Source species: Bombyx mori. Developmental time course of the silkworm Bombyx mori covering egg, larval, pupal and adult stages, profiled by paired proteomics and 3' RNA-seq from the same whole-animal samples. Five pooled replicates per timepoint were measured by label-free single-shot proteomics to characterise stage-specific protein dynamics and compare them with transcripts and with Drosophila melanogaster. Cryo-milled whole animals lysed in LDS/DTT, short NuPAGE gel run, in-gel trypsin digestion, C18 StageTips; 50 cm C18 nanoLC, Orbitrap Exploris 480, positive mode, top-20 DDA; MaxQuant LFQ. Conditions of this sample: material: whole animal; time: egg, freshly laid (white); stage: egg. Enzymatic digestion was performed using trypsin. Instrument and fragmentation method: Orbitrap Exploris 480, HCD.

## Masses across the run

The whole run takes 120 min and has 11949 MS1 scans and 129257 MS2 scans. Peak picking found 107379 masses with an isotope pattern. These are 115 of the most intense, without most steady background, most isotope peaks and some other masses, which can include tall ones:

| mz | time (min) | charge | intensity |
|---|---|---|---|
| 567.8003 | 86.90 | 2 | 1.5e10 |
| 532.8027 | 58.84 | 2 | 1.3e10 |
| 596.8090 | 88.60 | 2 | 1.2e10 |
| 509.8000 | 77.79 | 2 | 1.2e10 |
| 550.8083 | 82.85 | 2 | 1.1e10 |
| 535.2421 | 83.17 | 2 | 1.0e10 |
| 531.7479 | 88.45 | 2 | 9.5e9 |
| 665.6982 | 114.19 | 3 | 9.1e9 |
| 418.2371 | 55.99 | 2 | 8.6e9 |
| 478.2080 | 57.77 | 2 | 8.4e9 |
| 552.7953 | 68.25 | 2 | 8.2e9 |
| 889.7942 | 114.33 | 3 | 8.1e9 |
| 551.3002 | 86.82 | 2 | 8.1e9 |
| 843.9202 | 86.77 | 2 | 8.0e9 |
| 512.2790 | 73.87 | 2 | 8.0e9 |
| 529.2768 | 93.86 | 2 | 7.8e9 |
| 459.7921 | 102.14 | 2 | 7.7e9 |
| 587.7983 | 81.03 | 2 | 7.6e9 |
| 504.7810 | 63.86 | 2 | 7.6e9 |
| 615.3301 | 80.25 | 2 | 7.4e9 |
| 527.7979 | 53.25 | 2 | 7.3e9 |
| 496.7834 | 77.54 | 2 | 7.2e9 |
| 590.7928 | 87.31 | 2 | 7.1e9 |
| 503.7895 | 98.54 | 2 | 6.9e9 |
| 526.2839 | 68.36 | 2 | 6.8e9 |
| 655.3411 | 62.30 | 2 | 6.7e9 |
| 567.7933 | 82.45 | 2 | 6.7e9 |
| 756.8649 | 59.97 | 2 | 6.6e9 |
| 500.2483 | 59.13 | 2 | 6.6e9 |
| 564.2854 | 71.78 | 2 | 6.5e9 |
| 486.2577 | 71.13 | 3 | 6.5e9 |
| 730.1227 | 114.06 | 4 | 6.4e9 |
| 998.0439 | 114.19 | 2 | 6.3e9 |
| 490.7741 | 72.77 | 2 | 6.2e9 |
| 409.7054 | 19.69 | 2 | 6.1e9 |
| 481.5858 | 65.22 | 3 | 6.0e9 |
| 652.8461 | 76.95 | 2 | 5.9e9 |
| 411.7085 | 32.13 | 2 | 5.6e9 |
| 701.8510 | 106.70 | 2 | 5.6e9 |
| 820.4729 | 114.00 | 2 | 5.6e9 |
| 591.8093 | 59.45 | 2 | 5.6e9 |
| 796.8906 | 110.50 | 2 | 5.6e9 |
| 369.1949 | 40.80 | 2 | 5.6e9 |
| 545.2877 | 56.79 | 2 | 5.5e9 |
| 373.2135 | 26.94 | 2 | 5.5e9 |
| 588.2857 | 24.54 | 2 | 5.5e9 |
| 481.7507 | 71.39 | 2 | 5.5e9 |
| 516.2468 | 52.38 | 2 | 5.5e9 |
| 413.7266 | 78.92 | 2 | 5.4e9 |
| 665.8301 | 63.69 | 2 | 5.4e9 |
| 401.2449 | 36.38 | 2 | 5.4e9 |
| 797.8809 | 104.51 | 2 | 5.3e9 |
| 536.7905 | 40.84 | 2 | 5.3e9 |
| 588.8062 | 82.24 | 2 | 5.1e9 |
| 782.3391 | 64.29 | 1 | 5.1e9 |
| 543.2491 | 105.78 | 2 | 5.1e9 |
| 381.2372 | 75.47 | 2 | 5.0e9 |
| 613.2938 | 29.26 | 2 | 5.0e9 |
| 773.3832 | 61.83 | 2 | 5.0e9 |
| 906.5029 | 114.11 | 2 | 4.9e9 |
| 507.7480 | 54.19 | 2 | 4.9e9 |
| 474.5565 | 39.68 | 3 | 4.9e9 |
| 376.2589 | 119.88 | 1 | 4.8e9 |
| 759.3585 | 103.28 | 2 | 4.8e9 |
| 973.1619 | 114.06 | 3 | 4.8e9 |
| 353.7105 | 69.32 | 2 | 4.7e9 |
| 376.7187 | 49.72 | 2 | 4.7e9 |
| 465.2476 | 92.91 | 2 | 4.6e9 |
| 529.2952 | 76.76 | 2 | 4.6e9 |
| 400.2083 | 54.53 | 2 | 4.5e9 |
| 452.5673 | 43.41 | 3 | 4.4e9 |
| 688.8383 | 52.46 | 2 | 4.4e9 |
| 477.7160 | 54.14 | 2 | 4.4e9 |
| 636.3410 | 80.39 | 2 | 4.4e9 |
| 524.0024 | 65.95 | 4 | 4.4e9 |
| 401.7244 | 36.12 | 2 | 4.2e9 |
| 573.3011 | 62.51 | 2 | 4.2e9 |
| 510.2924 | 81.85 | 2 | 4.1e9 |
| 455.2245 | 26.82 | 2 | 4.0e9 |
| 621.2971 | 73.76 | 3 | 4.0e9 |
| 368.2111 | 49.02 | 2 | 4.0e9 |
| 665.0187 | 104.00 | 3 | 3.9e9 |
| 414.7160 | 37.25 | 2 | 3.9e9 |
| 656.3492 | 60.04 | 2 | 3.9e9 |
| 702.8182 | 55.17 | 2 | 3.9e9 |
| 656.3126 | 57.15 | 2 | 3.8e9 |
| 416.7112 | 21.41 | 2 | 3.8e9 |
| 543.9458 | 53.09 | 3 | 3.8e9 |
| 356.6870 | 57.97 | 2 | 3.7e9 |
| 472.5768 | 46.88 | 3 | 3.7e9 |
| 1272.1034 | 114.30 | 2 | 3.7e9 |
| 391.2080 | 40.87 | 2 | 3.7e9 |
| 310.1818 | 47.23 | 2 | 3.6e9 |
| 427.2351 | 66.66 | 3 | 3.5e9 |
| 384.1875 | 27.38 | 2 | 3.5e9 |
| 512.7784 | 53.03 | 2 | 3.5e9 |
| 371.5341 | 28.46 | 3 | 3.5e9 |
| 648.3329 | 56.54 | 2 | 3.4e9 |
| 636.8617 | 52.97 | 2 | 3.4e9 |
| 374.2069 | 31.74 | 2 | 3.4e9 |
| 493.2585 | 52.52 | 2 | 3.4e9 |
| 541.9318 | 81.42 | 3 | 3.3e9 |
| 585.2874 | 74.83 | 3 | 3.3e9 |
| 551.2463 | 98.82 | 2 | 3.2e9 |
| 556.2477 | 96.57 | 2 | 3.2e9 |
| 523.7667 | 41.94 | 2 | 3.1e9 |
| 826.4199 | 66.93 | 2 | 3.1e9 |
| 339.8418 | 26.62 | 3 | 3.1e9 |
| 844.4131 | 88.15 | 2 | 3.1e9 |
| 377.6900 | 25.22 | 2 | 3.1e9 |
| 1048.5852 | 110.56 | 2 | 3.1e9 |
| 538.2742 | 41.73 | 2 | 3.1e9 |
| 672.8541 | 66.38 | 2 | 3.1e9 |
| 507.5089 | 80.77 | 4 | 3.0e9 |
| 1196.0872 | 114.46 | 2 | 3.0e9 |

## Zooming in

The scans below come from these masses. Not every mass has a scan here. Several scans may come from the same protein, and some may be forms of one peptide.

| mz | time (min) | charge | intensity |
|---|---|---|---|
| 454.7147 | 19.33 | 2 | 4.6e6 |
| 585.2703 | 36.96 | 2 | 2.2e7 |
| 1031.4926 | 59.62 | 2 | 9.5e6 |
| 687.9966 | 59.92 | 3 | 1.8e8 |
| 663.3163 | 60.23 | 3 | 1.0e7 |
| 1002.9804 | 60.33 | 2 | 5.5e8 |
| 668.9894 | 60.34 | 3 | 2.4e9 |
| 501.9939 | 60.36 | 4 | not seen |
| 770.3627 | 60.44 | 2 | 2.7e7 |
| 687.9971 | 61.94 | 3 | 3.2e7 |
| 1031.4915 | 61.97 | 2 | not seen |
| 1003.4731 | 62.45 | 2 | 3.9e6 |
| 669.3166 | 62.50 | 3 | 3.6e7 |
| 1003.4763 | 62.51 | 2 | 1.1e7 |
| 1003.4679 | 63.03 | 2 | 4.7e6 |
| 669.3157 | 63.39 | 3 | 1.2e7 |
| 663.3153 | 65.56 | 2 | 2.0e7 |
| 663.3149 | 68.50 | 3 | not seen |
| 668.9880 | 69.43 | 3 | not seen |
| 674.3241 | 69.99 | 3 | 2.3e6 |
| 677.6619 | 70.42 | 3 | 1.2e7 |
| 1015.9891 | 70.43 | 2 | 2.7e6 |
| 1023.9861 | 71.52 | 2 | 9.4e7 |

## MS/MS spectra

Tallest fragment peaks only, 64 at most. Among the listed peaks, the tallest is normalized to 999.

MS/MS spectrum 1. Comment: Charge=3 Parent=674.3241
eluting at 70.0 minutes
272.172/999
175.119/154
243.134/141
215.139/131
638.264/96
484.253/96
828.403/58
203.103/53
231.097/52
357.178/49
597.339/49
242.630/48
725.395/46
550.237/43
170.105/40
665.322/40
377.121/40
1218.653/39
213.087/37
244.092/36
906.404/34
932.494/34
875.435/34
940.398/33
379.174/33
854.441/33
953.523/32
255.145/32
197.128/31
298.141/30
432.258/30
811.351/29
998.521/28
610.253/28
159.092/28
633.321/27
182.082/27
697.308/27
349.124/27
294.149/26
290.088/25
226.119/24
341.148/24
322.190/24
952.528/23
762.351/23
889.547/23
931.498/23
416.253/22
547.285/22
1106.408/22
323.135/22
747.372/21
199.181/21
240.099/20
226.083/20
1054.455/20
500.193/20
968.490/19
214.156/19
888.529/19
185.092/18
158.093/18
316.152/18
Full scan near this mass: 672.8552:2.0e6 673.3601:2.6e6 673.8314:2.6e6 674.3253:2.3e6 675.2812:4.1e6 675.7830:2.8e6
Best match: LENPQH(ox)GNFNEQLPDPR [0.50]; alternatively LENP(ox)QHGNFNEQLPDPR [0.20]
Localization is not certain.
Protein: Vitellogenin (VG, Q27309), if the peptide is right
Fragment matches, assuming the first: 158.093 = y_1-NH3, 175.119 = y_1, 185.092 = internal PD-CO, 213.087 = internal PD, 215.139 = a_2, 226.083 = internal EN-H2O, 226.119 = internal PQ, 242.630 = y_4(2+), 243.134 = b_2, 244.092 = internal EN, 255.145 = y_2-NH3, 272.172 = y_2, 323.135 = internal ENP-H2O, 341.148 = internal ENP, 357.178 = b_3, 379.174 = internal PQH(ox), 484.253 = y_4, 550.237 = internal PQH(ox)GN, 597.339 = y_5, 697.308 = internal PQH(ox)GNF, 725.395 = y_6, 854.441 = y_7, 906.404 = b_8, 968.490 = y_8

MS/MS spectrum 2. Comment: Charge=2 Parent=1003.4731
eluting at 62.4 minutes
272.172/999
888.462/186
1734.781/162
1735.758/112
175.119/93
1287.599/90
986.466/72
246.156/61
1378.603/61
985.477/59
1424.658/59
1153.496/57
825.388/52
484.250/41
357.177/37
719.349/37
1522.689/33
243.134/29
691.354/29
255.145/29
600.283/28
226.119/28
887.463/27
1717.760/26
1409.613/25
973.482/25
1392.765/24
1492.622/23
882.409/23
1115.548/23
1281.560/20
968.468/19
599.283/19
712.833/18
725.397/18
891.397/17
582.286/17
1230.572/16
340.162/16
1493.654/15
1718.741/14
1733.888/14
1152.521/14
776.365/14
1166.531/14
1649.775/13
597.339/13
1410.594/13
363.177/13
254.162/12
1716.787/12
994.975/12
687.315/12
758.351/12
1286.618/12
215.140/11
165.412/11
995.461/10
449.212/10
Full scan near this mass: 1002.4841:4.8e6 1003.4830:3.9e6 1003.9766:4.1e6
Best match: LENPQHGN(deam)FNEQLPDPR [0.99]
Protein: Vitellogenin (VG, Q27309)
Fragment matches: 175.119 = y_1, 215.140 = a_2, 226.119 = internal PQ, 243.134 = b_2, 254.162 = y_2-H2O, 255.145 = y_2-NH3, 272.172 = y_2, 340.162 = internal NPQ, 357.177 = b_3, 363.177 = internal PQH, 484.250 = y_4, 582.286 = b_5, 597.339 = y_5, 691.354 = a_6, 712.833 = y_12(2+), 719.349 = b_6, 725.397 = y_6, 758.351 = b_7-H2O, 776.365 = b_7, 825.388 = y_14(2+), 882.409 = y_15(2+), 891.397 = b_8, 1115.548 = y_9, 1152.521 = b_10, 1230.572 = y_10, 1281.560 = b_11, 1287.599 = y_11, 1409.613 = b_12, 1424.658 = y_12, 1522.689 = b_13, 1649.775 = y_14, 1717.760 = b_15-NH3, 1734.781 = b_15

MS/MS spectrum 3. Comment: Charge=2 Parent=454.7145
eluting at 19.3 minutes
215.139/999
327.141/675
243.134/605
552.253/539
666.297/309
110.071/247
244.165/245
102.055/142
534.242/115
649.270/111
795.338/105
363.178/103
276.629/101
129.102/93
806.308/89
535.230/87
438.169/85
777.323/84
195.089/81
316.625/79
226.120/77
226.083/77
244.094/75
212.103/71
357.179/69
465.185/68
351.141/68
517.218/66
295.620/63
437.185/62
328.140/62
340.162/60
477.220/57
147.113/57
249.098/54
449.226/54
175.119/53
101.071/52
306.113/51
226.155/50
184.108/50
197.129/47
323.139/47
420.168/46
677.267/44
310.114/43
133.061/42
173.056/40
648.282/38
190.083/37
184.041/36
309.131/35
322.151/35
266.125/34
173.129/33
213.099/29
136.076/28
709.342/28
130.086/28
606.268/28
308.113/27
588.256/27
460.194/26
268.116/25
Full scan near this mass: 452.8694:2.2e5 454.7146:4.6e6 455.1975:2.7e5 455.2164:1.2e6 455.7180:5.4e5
Relative to scan 2, this peptide measures about 1097.52 Da lighter. Recurring here: that scan's b_2 and b_3. Moved by the same mass, divided by the ion's charge: that scan's y_11 to 190.083 (y_2 here), y_12 to 327.141 (y_3 here), y_14 to 552.253 (y_5 here), y_14(2+) to 276.629 (y_5(2+) here).
Best match: LENPQHGN [0.99]
Protein: Vitellogenin (VG, Q27309)
Fragment matches: 101.071 = imm Q, 102.055 = imm E, 110.071 = imm H, 133.061 = y_1, 173.056 = y_2-NH3, 184.108 = internal NP-CO, 190.083 = y_2, 195.089 = internal HG, 212.103 = internal NP, 215.139 = a_2, 226.083 = internal EN-H2O, 226.120 = internal PQ, 243.134 = b_2, 244.094 = internal EN, 266.125 = internal QH, 268.116 = y_5-NH3(2+), 276.629 = y_5(2+), 309.131 = y_3-H2O, 310.114 = y_3-NH3, 327.141 = y_3, 340.162 = internal NPQ, 357.179 = b_3, 363.178 = internal PQH, 438.169 = y_4-NH3, 477.220 = internal NPQH, 535.230 = y_5-NH3, 552.253 = y_5, 649.270 = y_6-NH3, 666.297 = y_6, 777.323 = y_7-H2O, 795.338 = y_7

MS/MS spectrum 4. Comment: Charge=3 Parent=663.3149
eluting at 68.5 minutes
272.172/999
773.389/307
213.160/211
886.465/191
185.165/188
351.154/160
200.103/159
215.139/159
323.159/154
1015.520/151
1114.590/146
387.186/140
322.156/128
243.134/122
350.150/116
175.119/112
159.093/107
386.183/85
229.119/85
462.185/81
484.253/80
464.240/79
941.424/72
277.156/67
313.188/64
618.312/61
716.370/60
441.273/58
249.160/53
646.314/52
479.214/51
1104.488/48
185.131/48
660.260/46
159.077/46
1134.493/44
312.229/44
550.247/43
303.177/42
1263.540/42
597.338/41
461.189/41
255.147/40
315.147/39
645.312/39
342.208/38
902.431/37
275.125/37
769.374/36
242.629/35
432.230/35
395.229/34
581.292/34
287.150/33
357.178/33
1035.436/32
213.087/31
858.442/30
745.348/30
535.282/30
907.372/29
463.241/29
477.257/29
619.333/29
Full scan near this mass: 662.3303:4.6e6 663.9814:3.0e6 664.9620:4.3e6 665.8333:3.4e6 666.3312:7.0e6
Best match: LENPQHGN(-nh3)FNEQLPDPR [0.25]; alternatively LENPQHGNFN(-nh3)EQLPDPR [0.25]; alternatively LENPQ(-nh3)HGNFNEQLPDPR [0.15]
Localization is not certain.
Protein: Vitellogenin (VG, Q27309), if the peptide is right
Fragment matches, assuming the first: 175.119 = y_1, 215.139 = a_2, 242.629 = y_4(2+), 243.134 = b_2, 255.147 = y_2-NH3, 272.172 = y_2, 357.178 = b_3, 484.253 = y_4, 597.338 = y_5, 1134.493 = b_10, 1263.540 = b_11

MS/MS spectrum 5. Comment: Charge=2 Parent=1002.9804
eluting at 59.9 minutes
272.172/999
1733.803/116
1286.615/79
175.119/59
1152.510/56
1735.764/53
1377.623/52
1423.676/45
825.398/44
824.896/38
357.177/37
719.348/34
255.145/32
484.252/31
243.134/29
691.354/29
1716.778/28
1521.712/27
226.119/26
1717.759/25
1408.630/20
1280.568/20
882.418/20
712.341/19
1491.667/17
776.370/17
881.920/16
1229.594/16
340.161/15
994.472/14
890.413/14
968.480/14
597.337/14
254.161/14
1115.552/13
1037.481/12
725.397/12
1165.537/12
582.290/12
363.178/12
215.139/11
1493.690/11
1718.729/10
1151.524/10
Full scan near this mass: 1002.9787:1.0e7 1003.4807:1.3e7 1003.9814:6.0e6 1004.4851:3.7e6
Compared with scan 2, the neutral mass is about 0.99 Da lighter. The peaks in common include scan 2's b_6, b_7, y_1, y_2, y_4, y_5, y_6 and y_9. Shifted by that mass: scan 2's b_8 to 890.413, b_10 to 1151.524, b_11 to 1280.568, b_12 to 1408.630, b_13 to 1521.712.
Best match: LENPQHGNFNEQLPDPR [0.99]
Protein: Vitellogenin (VG, Q27309)
Fragment matches: 175.119 = y_1, 215.139 = a_2, 226.119 = internal PQ, 243.134 = b_2, 254.161 = y_2-H2O, 255.145 = y_2-NH3, 272.172 = y_2, 340.161 = internal NPQ, 357.177 = b_3, 363.178 = internal PQH, 484.252 = y_4, 582.290 = b_5, 597.337 = y_5, 691.354 = a_6, 712.341 = y_12(2+), 719.348 = b_6, 725.397 = y_6, 776.370 = b_7, 824.896 = y_14(2+), 825.398 = y_14(2+)+i, 881.920 = y_15(2+), 882.418 = y_15(2+)+i, 890.413 = b_8, 968.480 = y_8, 994.472 = p-NH3(2+), 1037.481 = b_9, 1115.552 = y_9, 1151.524 = b_10, 1229.594 = y_10, 1280.568 = b_11, 1286.615 = y_11, 1408.630 = b_12, 1423.676 = y_12, 1521.712 = b_13, 1716.778 = b_15-NH3, 1733.803 = b_15

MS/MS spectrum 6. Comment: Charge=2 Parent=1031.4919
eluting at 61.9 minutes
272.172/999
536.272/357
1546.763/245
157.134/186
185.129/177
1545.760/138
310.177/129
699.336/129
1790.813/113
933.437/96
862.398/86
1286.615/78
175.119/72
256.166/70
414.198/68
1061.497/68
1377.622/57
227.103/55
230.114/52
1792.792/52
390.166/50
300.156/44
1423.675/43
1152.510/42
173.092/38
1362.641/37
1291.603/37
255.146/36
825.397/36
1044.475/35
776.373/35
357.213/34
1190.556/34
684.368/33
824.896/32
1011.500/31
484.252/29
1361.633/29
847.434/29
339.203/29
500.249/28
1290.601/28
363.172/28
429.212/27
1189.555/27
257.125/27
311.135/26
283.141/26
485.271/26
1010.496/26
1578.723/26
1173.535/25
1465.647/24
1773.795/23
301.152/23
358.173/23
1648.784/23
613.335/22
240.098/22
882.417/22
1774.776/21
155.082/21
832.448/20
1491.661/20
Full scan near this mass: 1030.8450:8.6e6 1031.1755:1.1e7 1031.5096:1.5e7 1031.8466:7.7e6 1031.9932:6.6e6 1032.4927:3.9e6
Relative to scan 5, this peptide measures about 57.02 Da heavier. Recurring here: that scan's y_1, y_2, y_4, y_11, y_12 and y_14(2+). Shifted by that mass: scan 5's b_2 to 300.156, b_3 to 414.198, b_6 to 776.373, b_12 to 1465.647, b_13 to 1578.723.
Best match: (cam)-LENPQHGNFNEQLPDPR [0.60]; alternatively LE(cam)NPQHGNFNEQLPDPR [0.10]
Localization is not certain.
Protein: Vitellogenin (VG, Q27309), if the peptide is right
Fragment matches, assuming the first: 175.119 = y_1, 255.146 = y_2-NH3, 272.172 = y_2, 300.156 = b_2, 339.203 = internal QLP, 414.198 = b_3, 484.252 = y_4, 776.373 = b_6, 824.896 = y_14(2+), 825.397 = y_14(2+)+i, 1286.615 = y_11, 1423.675 = y_12, 1465.647 = b_12, 1578.723 = b_13, 1648.784 = y_14, 1773.795 = b_15-NH3, 1790.813 = b_15

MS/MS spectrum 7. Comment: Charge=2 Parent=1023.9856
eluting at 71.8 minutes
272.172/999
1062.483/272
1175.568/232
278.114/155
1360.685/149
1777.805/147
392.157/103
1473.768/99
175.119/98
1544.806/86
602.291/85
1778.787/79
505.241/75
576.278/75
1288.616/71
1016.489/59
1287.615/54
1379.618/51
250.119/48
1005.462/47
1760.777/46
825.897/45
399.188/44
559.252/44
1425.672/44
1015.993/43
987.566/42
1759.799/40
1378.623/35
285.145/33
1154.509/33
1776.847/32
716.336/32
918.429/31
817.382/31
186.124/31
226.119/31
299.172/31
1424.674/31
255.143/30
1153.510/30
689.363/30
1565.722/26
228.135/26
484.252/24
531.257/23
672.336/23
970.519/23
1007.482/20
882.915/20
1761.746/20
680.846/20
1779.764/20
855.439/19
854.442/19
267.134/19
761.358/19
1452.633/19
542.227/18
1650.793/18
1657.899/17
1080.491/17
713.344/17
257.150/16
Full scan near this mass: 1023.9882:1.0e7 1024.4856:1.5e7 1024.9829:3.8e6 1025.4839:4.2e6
Best match: (ac)-LENPQHGNFNEQLPDPR [0.40]
Protein: Vitellogenin (VG, Q27309), if the peptide is right
Fragment matches: 175.119 = y_1, 255.143 = y_2-NH3, 257.150 = a_2, 267.134 = b_2-H2O, 272.172 = y_2, 285.145 = b_2, 399.188 = b_3, 484.252 = y_4, 761.358 = b_6, 854.442 = y_7, 855.439 = y_7+i

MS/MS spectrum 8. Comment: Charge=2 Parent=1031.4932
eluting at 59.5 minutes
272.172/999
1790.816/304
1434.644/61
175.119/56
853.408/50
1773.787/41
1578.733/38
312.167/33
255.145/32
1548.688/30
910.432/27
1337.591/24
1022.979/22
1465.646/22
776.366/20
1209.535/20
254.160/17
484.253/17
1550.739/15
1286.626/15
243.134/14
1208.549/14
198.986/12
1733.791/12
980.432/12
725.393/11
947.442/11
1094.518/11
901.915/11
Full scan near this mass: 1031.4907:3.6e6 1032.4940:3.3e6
Compared with scan 5, the neutral mass is about 57.03 Da heavier. Recurring here: that scan's b_2, y_1, y_2, y_4, y_6 and y_11. Shifted by that mass: that scan's b_6 to 776.366, b_8 to 947.442, b_9 to 1094.518, b_10 to 1208.549, b_11 to 1337.591.
Best match: LENPQH(cam)GNFNEQLPDPR [0.70]
Protein: Vitellogenin (VG, Q27309), if the peptide is right
Fragment matches: 175.119 = y_1, 243.134 = b_2, 254.160 = y_2-H2O, 255.145 = y_2-NH3, 272.172 = y_2, 484.253 = y_4, 725.393 = y_6, 776.366 = b_6, 853.408 = y_14(2+), 901.915 = y_15-NH3(2+), 910.432 = y_15(2+), 947.442 = b_8, 1022.979 = p-NH3(2+), 1094.518 = b_9, 1208.549 = b_10, 1286.626 = y_11, 1337.591 = b_11, 1465.646 = b_12, 1550.739 = a_13, 1578.733 = b_13, 1773.787 = b_15-NH3, 1790.816 = b_15

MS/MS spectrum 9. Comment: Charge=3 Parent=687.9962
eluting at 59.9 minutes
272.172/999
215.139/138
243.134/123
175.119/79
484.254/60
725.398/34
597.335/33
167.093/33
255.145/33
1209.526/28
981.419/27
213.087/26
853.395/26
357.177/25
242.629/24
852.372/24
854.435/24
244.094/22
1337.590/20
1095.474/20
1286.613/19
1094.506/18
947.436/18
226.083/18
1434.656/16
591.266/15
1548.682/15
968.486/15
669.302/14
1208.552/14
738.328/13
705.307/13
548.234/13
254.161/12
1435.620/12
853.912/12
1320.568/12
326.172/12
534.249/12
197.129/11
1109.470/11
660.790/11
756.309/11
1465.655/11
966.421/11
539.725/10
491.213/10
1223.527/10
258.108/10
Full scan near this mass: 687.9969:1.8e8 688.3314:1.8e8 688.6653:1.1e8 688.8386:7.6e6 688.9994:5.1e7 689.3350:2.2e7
Relative to scan 5, the neutral mass is about 57.02 Da heavier. Recurring here: scan 5's b_3, y_1, y_2, y_4, y_5, y_6, y_8 and y_11. Shifted by that mass: scan 5's b_8 to 947.436, b_9 to 1094.506, b_10 to 1208.552, b_11 to 1337.590, b_12 to 1465.655.
Best match: LENPQH(cam)GNFNEQLPDPR [0.70]
Protein: Vitellogenin (VG, Q27309), if the peptide is right
Fragment matches: 175.119 = y_1, 213.087 = internal PD, 215.139 = a_2, 226.083 = internal EN-H2O, 242.629 = y_4(2+), 243.134 = b_2, 244.094 = internal EN, 254.161 = y_2-H2O, 255.145 = y_2-NH3, 258.108 = internal EQ, 272.172 = y_2, 326.172 = internal LPD, 357.177 = b_3, 484.254 = y_4, 591.266 = internal PQH(cam)GN, 597.335 = y_5, 660.790 = b_11-NH3(2+), 669.302 = b_11(2+), 725.398 = y_6, 738.328 = internal PQH(cam)GNF, 853.395 = y_14(2+), 854.435 = y_7, 947.436 = b_8, 966.421 = y_16-NH3(2+), 968.486 = y_8, 1094.506 = b_9, 1208.552 = b_10, 1286.613 = y_11, 1320.568 = b_11-NH3, 1337.590 = b_11, 1465.655 = b_12

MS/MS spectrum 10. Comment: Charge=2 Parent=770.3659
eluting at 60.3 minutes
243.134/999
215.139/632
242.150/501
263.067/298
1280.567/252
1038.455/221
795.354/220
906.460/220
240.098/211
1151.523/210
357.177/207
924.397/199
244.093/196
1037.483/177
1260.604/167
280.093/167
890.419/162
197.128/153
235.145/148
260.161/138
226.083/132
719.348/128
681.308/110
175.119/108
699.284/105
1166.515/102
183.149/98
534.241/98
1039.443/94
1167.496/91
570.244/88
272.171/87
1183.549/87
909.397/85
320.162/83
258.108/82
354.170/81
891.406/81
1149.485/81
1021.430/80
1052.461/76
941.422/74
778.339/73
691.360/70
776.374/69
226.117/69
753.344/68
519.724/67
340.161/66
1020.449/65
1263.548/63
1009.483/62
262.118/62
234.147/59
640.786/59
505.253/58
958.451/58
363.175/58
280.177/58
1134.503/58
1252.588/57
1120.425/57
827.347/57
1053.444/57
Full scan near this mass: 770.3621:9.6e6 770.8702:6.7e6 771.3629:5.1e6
Relative to scan 5, this peptide measures about 465.23 Da lighter. The peaks in common include scan 5's b_2, b_3, b_6, b_7, b_8, b_9, b_10 and b_11. Moved by the same mass: scan 5's y_6 to 260.161 (y_2 here).
Best match: LENPQHGNFNEQL [0.99]
Protein: Vitellogenin (VG, Q27309)
Fragment matches: 215.139 = a_2, 242.150 = y_2-H2O, 243.134 = b_2, 260.161 = y_2, 340.161 = internal NPQ, 357.177 = b_3, 363.175 = internal PQH, 534.241 = internal PQHGN, 640.786 = b_11(2+), 681.308 = internal PQHGNF, 719.348 = b_6, 776.374 = b_7, 890.419 = b_8, 941.422 = y_8-NH3, 1009.483 = a_9, 1020.449 = b_9-NH3, 1037.483 = b_9, 1134.503 = b_10-NH3, 1151.523 = b_10, 1166.515 = y_10-NH3, 1183.549 = y_10, 1263.548 = b_11-NH3, 1280.567 = b_11

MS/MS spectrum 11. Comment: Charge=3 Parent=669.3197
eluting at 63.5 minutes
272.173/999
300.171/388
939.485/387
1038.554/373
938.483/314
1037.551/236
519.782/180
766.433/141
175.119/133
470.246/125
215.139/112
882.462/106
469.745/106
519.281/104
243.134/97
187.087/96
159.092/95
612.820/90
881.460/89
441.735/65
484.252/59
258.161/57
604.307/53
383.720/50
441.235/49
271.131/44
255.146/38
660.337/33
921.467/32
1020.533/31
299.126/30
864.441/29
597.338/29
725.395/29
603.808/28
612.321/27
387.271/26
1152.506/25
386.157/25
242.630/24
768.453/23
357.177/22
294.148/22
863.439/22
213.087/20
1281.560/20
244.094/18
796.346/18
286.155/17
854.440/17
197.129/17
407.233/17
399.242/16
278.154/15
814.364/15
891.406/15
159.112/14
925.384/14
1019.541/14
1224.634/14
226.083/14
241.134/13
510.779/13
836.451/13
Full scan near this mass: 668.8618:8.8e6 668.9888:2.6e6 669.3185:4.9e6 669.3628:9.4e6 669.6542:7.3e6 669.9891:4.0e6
Same neutral mass as scan 2, in a different charge state. Shared peaks include scan 2's b_8, b_10, b_11, y_1, y_2, y_4, y_5 and y_6.
Best match: LENPQHGN(deam)FNEQLPDPR [0.75]; alternatively LENPQ(deam)HGNFNEQLPDPR [0.10]; alternatively LENPQHGNFN(deam)EQLPDPR [0.10]
Localization is not certain.
Protein: Vitellogenin (VG, Q27309)
Fragment matches, assuming the first: 175.119 = y_1, 215.139 = a_2, 242.630 = y_4(2+), 243.134 = b_2, 255.146 = y_2-NH3, 272.173 = y_2, 357.177 = b_3, 484.252 = y_4, 597.338 = y_5, 725.395 = y_6, 854.440 = y_7, 891.406 = b_8, 1152.506 = b_10, 1281.560 = b_11

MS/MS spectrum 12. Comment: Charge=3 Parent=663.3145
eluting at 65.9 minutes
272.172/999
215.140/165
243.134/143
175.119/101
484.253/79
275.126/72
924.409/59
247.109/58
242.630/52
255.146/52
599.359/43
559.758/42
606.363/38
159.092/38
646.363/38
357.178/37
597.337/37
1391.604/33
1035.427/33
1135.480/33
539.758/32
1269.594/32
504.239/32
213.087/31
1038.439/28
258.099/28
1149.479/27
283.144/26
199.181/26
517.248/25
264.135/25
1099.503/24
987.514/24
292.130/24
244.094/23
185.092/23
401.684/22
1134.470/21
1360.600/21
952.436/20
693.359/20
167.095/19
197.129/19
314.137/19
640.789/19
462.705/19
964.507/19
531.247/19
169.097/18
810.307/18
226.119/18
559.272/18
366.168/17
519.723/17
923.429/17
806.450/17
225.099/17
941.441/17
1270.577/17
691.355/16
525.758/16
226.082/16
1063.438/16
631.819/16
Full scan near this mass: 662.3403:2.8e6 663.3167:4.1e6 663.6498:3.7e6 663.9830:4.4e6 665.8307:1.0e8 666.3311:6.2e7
Compared with scan 5, this peptide measures about 17.02 Da lighter. Recurring here: scan 5's b_2, b_3, y_1, y_2, y_4 and y_5. Shifted by that mass: scan 5's b_12 to 1391.604, y_11 to 1269.594.
Best match: LENPQHGNFNEQ(-nh3)LPDPR [0.60]; alternatively LENPQHGN(-nh3)FNEQLPDPR [0.05]; alternatively LENPQHGNFN(-nh3)EQLPDPR [0.05]
Localization is not certain.
Protein: Vitellogenin (VG, Q27309), if the peptide is right
Fragment matches, assuming the first: 175.119 = y_1, 185.092 = internal PD-CO, 213.087 = internal PD, 215.140 = a_2, 226.082 = internal EN-H2O, 226.119 = internal PQ, 242.630 = y_4(2+), 243.134 = b_2, 244.094 = internal EN, 255.146 = y_2-NH3, 272.172 = y_2, 357.178 = b_3, 484.253 = y_4, 597.337 = y_5, 640.789 = b_11(2+), 1269.594 = y_11, 1391.604 = b_12

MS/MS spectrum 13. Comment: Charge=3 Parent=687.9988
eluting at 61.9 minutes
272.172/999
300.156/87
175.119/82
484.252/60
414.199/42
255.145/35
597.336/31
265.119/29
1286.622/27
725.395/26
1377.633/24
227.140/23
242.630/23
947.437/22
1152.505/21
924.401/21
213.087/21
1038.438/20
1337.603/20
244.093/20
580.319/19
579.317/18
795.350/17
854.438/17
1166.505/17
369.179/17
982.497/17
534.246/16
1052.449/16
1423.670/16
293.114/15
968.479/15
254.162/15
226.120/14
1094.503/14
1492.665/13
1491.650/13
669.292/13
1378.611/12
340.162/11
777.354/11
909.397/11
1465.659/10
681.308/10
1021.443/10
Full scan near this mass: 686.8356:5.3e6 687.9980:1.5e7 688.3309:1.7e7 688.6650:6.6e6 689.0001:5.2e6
Relative to scan 5, the neutral mass is about 57.03 Da heavier. The peaks in common include scan 5's y_1, y_2, y_4, y_5, y_6, y_8, y_11 and y_12. Shifted by that mass: that scan's b_2 to 300.156, b_3 to 414.199, b_8 to 947.437, b_9 to 1094.503, b_12 to 1465.659.
Best match: (cam)-LENPQHGNFNEQLPDPR [0.70]
Protein: Vitellogenin (VG, Q27309), if the peptide is right
Fragment matches: 175.119 = y_1, 213.087 = internal PD, 226.120 = internal PQ, 242.630 = y_4(2+), 244.093 = internal EN, 254.162 = y_2-H2O, 255.145 = y_2-NH3, 272.172 = y_2, 300.156 = b_2, 340.162 = internal NPQ, 414.199 = b_3, 484.252 = y_4, 534.246 = internal PQHGN, 597.336 = y_5, 669.292 = b_11(2+), 681.308 = internal PQHGNF, 725.395 = y_6, 854.438 = y_7, 947.437 = b_8, 968.479 = y_8, 1094.503 = b_9, 1286.622 = y_11, 1423.670 = y_12, 1465.659 = b_12

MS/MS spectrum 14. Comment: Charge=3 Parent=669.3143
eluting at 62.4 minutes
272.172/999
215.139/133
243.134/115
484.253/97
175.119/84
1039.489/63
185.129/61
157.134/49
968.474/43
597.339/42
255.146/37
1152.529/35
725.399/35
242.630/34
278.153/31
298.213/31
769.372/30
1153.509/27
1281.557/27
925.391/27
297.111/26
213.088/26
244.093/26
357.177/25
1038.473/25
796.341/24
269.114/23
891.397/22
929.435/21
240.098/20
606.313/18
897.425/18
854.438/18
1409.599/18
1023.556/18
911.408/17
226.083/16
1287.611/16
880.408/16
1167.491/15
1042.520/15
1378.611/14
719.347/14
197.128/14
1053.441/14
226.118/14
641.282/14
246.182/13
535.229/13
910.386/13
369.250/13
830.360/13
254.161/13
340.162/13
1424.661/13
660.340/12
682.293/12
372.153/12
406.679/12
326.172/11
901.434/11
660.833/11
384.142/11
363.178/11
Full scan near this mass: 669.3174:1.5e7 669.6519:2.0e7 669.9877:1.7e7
The same neutral mass as scan 2, at another charge and at about the same time. Recurring here: that scan's b_12, y_1, y_2, y_4, y_5, y_6, y_11 and y_12.
Best match: LENPQHGN(deam)FNEQLPDPR [0.95]
Protein: Vitellogenin (VG, Q27309)
Fragment matches: 175.119 = y_1, 213.088 = internal PD, 215.139 = a_2, 226.083 = internal EN-H2O, 226.118 = internal PQ, 242.630 = y_4(2+), 243.134 = b_2, 244.093 = internal EN, 254.161 = y_2-H2O, 255.146 = y_2-NH3, 272.172 = y_2, 326.172 = internal LPD, 340.162 = internal NPQ, 357.177 = b_3, 363.178 = internal PQH, 372.153 = internal NEQ, 484.253 = y_4, 535.229 = internal PQHGN(deam), 597.339 = y_5, 641.282 = b_11(2+), 682.293 = internal PQHGN(deam)F, 719.347 = b_6, 725.399 = y_6, 854.438 = y_7, 891.397 = b_8, 968.474 = y_8, 1038.473 = b_9, 1281.557 = b_11, 1287.611 = y_11, 1409.599 = b_12, 1424.661 = y_12

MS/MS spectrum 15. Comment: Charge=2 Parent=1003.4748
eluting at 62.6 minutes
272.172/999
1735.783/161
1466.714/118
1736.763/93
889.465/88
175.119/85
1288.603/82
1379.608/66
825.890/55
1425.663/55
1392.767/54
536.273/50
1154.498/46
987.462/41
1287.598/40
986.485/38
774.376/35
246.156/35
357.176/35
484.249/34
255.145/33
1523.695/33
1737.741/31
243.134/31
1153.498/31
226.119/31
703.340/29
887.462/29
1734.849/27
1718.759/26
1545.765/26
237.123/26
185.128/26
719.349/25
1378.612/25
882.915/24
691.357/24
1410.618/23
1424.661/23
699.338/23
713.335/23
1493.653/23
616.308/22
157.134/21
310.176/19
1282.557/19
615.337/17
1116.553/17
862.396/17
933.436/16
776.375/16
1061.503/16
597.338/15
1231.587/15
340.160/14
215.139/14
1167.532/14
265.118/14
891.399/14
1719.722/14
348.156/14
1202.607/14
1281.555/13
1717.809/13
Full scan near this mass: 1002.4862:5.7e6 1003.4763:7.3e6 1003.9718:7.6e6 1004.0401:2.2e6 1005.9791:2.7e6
Same precursor as scan 2 and at about the same time. Shared peaks include scan 2's b_8, b_11, y_1, y_2, y_4, y_5, y_11 and y_12.
Best match: LENPQHGN(deam)FNEQLPDPR [0.80]; alternatively LENPQHGNFN(deam)EQLPDPR [0.15]
Localization is not certain.
Protein: Vitellogenin (VG, Q27309)
Fragment matches, assuming the first: 175.119 = y_1, 215.139 = a_2, 226.119 = internal PQ, 243.134 = b_2, 255.145 = y_2-NH3, 272.172 = y_2, 340.160 = internal NPQ, 357.176 = b_3, 484.249 = y_4, 597.338 = y_5, 691.357 = a_6, 719.349 = b_6, 776.375 = b_7, 891.399 = b_8, 1281.555 = b_11, 1282.557 = b_11+i, 1287.598 = y_11, 1424.661 = y_12

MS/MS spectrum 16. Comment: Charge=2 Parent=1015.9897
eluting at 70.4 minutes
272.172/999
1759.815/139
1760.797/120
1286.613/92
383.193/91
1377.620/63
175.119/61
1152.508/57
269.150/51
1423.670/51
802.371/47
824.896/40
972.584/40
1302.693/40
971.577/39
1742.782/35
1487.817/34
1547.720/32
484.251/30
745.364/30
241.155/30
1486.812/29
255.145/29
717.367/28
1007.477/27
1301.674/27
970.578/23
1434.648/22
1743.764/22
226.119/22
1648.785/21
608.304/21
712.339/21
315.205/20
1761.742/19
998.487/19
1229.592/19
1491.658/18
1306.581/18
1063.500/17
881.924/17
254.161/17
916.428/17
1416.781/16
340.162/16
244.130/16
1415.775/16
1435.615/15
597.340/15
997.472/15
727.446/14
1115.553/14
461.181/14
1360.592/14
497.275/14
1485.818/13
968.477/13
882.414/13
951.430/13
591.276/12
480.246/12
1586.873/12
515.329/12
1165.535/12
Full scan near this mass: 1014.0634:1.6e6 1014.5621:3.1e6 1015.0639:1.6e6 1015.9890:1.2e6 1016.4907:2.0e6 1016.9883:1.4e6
Compared with scan 5, the neutral mass is about 26.02 Da heavier. The peaks in common include scan 5's y_8, y_9, y_10, y_11, y_12, y_12(2+), y_14(2+) and y_15(2+). Shifted by that mass: scan 5's b_2 to 269.150, b_3 to 383.193, b_5 to 608.304, b_6 to 745.364, b_8 to 916.428.
Best match: (+26)-LENPQHGNFNEQLPDPR [0.85]
Protein: Vitellogenin (VG, Q27309)
Fragment matches: 175.119 = y_1, 226.119 = internal PQ, 241.155 = a_2, 254.161 = y_2-H2O, 255.145 = y_2-NH3, 269.150 = b_2, 272.172 = y_2, 340.162 = internal NPQ, 383.193 = b_3, 480.246 = b_4, 484.251 = y_4, 591.276 = b_5-NH3, 597.340 = y_5, 608.304 = b_5, 712.339 = y_12(2+), 717.367 = a_6, 745.364 = b_6, 824.896 = y_14(2+), 881.924 = y_15(2+), 916.428 = b_8, 968.477 = y_8, 1007.477 = p-NH3(2+), 1063.500 = b_9, 1115.553 = y_9, 1229.592 = y_10, 1286.613 = y_11, 1306.581 = b_11, 1423.670 = y_12, 1434.648 = b_12, 1547.720 = b_13, 1648.785 = y_14, 1742.782 = b_15-NH3, 1759.815 = b_15

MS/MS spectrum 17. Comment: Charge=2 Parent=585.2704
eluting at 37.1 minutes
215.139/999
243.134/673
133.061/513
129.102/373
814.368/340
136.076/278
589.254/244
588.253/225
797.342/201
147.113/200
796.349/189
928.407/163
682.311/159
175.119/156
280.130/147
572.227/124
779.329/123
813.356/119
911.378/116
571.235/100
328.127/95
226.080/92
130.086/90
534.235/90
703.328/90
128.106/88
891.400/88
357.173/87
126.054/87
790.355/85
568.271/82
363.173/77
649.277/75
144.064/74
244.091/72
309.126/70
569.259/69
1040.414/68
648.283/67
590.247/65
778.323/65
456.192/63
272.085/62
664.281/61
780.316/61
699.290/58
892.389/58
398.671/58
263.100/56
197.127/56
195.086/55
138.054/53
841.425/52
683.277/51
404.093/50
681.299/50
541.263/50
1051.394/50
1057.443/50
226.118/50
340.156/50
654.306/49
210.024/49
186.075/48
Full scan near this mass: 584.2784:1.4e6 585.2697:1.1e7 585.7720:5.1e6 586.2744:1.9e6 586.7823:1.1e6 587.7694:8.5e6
Compared with scan 3, this peptide measures about 261.11 Da heavier. Recurring here: scan 3's b_2, b_3 and y_1. Shifted by that mass: that scan's y_3 to 588.253 (y_5 here).
Best match: LENPQHGNFN [0.99]
Protein: Vitellogenin (VG, Q27309)
Fragment matches: 133.061 = y_1, 215.139 = a_2, 243.134 = b_2, 263.100 = y_2-NH3, 280.130 = y_2, 357.173 = b_3, 398.671 = y_7-NH3(2+), 588.253 = y_5, 699.290 = y_6-NH3

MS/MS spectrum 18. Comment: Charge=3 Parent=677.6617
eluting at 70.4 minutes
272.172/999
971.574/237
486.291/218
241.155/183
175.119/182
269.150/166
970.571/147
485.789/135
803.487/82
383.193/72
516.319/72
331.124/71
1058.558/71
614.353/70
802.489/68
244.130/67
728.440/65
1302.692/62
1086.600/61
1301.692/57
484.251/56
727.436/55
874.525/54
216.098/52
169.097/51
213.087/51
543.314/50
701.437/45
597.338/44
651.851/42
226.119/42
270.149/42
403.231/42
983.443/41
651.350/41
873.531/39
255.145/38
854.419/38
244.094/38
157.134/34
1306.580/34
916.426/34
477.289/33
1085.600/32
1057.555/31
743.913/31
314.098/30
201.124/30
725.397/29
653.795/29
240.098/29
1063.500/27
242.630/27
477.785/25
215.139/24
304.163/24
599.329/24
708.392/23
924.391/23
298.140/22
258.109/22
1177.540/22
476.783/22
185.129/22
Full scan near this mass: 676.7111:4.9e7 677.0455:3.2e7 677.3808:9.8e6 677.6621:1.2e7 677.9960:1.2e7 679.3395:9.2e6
Same neutral mass as scan 16, at another charge and at about the same time. Shared peaks include scan 16's b_3, b_8, b_9, b_11, y_1, y_2, y_4 and y_5.
Best match: (+26)-LENPQHGNFNEQLPDPR [0.85]
Protein: Vitellogenin (VG, Q27309)
Fragment matches: 175.119 = y_1, 213.087 = internal PD, 216.098 = internal EN-CO, 226.119 = internal PQ, 240.098 = internal EQ-H2O, 241.155 = a_2, 242.630 = y_4(2+), 244.094 = internal EN, 255.145 = y_2-NH3, 258.109 = internal EQ, 269.150 = b_2, 272.172 = y_2, 383.193 = b_3, 484.251 = y_4, 597.338 = y_5, 653.795 = b_11(2+), 725.397 = y_6, 916.426 = b_8, 1063.500 = b_9, 1177.540 = b_10, 1306.580 = b_11

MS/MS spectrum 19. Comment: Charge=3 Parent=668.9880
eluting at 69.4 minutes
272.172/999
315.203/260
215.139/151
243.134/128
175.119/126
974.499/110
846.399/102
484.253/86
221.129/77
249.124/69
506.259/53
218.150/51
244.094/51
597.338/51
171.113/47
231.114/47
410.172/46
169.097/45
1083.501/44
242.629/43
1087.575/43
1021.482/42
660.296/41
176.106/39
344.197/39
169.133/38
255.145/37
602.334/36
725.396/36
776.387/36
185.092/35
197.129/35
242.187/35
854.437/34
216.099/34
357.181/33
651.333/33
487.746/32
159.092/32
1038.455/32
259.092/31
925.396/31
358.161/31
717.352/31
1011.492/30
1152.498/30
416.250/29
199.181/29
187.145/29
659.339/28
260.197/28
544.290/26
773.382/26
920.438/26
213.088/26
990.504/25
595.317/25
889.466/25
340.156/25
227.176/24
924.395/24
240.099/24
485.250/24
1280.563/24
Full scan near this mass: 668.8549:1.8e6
The same neutral mass as scan 5, at another charge, but 10 min later. Shared peaks include scan 5's b_2, b_3, b_11, y_1, y_2, y_4, y_5 and y_6.
Best match: LENPQHGNFNEQLPDPR [0.99]
Protein: Vitellogenin (VG, Q27309)
Fragment matches: 175.119 = y_1, 185.092 = internal PD-CO, 213.088 = internal PD, 215.139 = a_2, 216.099 = internal EN-CO, 242.629 = y_4(2+), 243.134 = b_2, 244.094 = internal EN, 255.145 = y_2-NH3, 272.172 = y_2, 340.156 = b_3-NH3, 357.181 = b_3, 484.253 = y_4, 597.338 = y_5, 725.396 = y_6, 854.437 = y_7, 1280.563 = b_11

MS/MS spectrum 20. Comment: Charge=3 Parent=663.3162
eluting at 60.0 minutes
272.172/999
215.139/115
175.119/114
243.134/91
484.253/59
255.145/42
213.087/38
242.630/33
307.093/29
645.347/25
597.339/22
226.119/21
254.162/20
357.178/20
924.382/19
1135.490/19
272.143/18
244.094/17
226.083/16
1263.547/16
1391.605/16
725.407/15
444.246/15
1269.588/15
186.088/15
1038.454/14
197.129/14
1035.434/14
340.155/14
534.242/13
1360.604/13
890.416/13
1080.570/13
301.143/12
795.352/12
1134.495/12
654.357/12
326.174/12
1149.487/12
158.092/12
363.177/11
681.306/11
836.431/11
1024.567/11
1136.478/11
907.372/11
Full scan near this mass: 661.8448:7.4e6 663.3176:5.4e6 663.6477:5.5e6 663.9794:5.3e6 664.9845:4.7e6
Compared with scan 19, the neutral mass is about 17.02 Da lighter. Shared peaks include that scan's b_2, b_3, y_1, y_2, y_4, y_4(2+) and y_5. Shifted by that mass: scan 19's b_11 to 1263.547.
Best match: LENPQHGNFN(-nh3)EQLPDPR [0.65]; alternatively LENPQHGN(-nh3)FNEQLPDPR [0.05]
Localization is not certain.
Protein: Vitellogenin (VG, Q27309), if the peptide is right
Fragment matches, assuming the first: 158.092 = y_1-NH3, 175.119 = y_1, 213.087 = internal PD, 215.139 = a_2, 226.083 = internal EN-H2O, 226.119 = internal PQ, 242.630 = y_4(2+), 243.134 = b_2, 244.094 = internal EN, 254.162 = y_2-H2O, 255.145 = y_2-NH3, 272.172 = y_2, 326.174 = internal LPD, 340.155 = b_3-NH3, 357.178 = b_3, 363.177 = internal PQH, 484.253 = y_4, 534.242 = internal PQHGN, 597.339 = y_5, 836.431 = y_7-H2O, 890.416 = b_8, 1134.495 = b_10, 1263.547 = b_11, 1269.588 = y_11, 1391.605 = b_12

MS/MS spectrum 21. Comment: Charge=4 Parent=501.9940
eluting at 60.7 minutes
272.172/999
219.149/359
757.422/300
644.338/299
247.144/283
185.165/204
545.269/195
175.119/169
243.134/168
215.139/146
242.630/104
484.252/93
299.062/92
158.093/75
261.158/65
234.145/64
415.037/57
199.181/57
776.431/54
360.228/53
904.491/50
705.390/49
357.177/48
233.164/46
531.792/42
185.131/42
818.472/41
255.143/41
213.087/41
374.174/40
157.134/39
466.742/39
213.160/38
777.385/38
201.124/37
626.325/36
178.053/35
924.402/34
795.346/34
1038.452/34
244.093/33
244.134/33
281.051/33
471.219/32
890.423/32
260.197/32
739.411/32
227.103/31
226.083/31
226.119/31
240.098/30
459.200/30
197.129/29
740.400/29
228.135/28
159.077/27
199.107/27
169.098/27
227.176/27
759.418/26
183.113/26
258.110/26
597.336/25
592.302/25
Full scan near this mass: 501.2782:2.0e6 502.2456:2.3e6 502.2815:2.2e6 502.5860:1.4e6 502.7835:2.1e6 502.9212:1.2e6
The same neutral mass as scan 5, in a different charge state. The peaks in common include that scan's b_2, b_3, y_1, y_2, y_4 and y_5.
Best match: LENPQHGNFNEQLPDPR [0.90]
Protein: Vitellogenin (VG, Q27309)
Fragment matches: 158.093 = y_1-NH3, 175.119 = y_1, 215.139 = a_2, 242.630 = y_4(2+), 243.134 = b_2, 255.143 = y_2-NH3, 272.172 = y_2, 357.177 = b_3, 484.252 = y_4, 597.336 = y_5

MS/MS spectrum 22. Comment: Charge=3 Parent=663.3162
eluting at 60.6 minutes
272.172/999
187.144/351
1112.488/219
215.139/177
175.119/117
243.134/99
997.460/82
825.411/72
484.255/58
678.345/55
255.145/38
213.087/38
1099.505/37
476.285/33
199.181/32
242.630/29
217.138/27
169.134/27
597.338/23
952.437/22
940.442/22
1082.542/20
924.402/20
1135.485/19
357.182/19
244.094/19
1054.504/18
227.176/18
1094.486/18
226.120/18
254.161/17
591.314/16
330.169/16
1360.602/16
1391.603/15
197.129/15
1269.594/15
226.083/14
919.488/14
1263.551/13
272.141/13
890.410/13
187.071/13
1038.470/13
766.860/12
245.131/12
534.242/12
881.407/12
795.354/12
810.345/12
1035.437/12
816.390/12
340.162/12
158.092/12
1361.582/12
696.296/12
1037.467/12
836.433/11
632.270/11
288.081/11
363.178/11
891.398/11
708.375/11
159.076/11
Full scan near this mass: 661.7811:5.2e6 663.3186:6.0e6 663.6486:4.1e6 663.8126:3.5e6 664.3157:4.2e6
Compared with scan 19, this peptide measures about 17.02 Da lighter. Recurring here: that scan's b_2, b_3, y_1, y_2, y_4, y_4(2+) and y_5. Shifted by that mass: that scan's b_11 to 1263.551.
Best match: LENPQHGNFN(-nh3)EQLPDPR [0.70]
Protein: Vitellogenin (VG, Q27309), if the peptide is right
Fragment matches: 158.092 = y_1-NH3, 175.119 = y_1, 213.087 = internal PD, 215.139 = a_2, 226.083 = internal EN-H2O, 226.120 = internal PQ, 242.630 = y_4(2+), 243.134 = b_2, 244.094 = internal EN, 254.161 = y_2-H2O, 255.145 = y_2-NH3, 272.172 = y_2, 340.162 = internal NPQ, 357.182 = b_3, 363.178 = internal PQH, 484.255 = y_4, 534.242 = internal PQHGN, 597.338 = y_5, 632.270 = b_11(2+), 696.296 = b_12(2+), 708.375 = y_6-NH3, 816.390 = y_14(2+), 836.433 = y_7-H2O, 890.410 = b_8, 1037.467 = b_9, 1038.470 = b_9+i, 1263.551 = b_11, 1269.594 = y_11, 1391.603 = b_12

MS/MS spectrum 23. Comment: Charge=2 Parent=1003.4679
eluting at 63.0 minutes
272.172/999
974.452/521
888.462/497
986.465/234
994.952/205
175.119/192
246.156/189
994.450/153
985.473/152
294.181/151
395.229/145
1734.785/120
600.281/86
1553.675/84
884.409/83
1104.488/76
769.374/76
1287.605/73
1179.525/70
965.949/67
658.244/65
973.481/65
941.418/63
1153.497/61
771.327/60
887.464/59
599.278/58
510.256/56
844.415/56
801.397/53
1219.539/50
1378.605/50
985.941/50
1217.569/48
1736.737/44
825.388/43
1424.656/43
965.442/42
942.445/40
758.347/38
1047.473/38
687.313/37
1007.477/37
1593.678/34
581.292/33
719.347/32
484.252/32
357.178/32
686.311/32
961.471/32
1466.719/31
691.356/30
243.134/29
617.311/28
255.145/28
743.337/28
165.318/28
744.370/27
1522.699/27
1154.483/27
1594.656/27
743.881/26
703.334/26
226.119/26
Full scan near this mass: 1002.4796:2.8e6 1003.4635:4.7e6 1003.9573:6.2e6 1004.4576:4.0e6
Best match: LENPQHGNFN(deam)EQLPDPR [0.20]; alternatively LENPQHGN(deam)FNEQLPDPR [0.15]; alternatively LENPQHGNFNEQ(deam)LPDPR [0.15]
Localization is not certain.
Protein: Vitellogenin (VG, Q27309), if the peptide is right
Fragment matches, assuming the first: 175.119 = y_1, 243.134 = b_2, 255.145 = y_2-NH3, 272.172 = y_2, 357.178 = b_3, 484.252 = y_4, 691.356 = a_6, 719.347 = b_6, 825.388 = y_14(2+), 994.952 = p-NH3(2+), 1287.605 = y_11, 1424.656 = y_12, 1522.699 = b_13, 1734.785 = b_15

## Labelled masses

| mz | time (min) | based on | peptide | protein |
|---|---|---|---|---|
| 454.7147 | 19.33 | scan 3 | LENPQHGN | VG |
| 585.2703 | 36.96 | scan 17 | LENPQHGNFN | VG |
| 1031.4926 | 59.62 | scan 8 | LENPQH(cam)GNFNEQLPDPR (uncertain) | VG, if the peptide is right |
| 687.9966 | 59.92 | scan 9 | LENPQH(cam)GNFNEQLPDPR (uncertain) | VG, if the peptide is right |
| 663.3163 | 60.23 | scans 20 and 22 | LENPQHGNFN(-nh3)EQLPDPR (uncertain) | VG, if the peptide is right |
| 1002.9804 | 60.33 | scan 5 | LENPQHGNFNEQLPDPR | VG |
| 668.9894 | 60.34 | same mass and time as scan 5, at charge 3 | LENPQHGNFNEQLPDPR | VG |
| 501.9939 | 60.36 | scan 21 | LENPQHGNFNEQLPDPR | VG |
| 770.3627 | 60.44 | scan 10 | LENPQHGNFNEQL | VG |
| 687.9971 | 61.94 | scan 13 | (cam)-LENPQHGNFNEQLPDPR (uncertain) | VG, if the peptide is right |
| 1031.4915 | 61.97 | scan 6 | (cam)-LENPQHGNFNEQLPDPR (uncertain) | VG, if the peptide is right |
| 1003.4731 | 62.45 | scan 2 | LENPQHGN(deam)FNEQLPDPR | VG |
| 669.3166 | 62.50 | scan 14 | LENPQHGN(deam)FNEQLPDPR | VG |
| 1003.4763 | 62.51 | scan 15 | LENPQHGN(deam)FNEQLPDPR (site uncertain) | VG |
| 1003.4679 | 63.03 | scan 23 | LENPQHGNFN(deam)EQLPDPR (only a guess) | VG, if the peptide is right |
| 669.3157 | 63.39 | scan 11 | LENPQHGN(deam)FNEQLPDPR (site uncertain) | VG |
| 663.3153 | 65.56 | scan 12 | LENPQHGNFNEQ(-nh3)LPDPR (uncertain) | VG, if the peptide is right |
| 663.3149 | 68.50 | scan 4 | LENPQHGN(-nh3)FNEQLPDPR (only a guess) | VG, if the peptide is right |
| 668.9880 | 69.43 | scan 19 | LENPQHGNFNEQLPDPR | VG |
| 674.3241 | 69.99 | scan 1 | LENPQH(ox)GNFNEQLPDPR (uncertain) | VG, if the peptide is right |
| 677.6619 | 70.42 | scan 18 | (+26)-LENPQHGNFNEQLPDPR | VG |
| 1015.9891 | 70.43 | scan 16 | (+26)-LENPQHGNFNEQLPDPR | VG |
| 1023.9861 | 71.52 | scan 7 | (ac)-LENPQHGNFNEQLPDPR (only a guess) | VG, if the peptide is right |

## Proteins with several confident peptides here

- Scans 2, 3, 5, 10, 11, 14, 15, 16, 17, 18, 19 and 21: 4 peptides of Vitellogenin (VG, Q27309). These scans cover residues 80-96 of its 1782 residues. Scans 1, 4, 6, 7, 8, 9, 12, 13, 20, 22 and 23 may belong here too.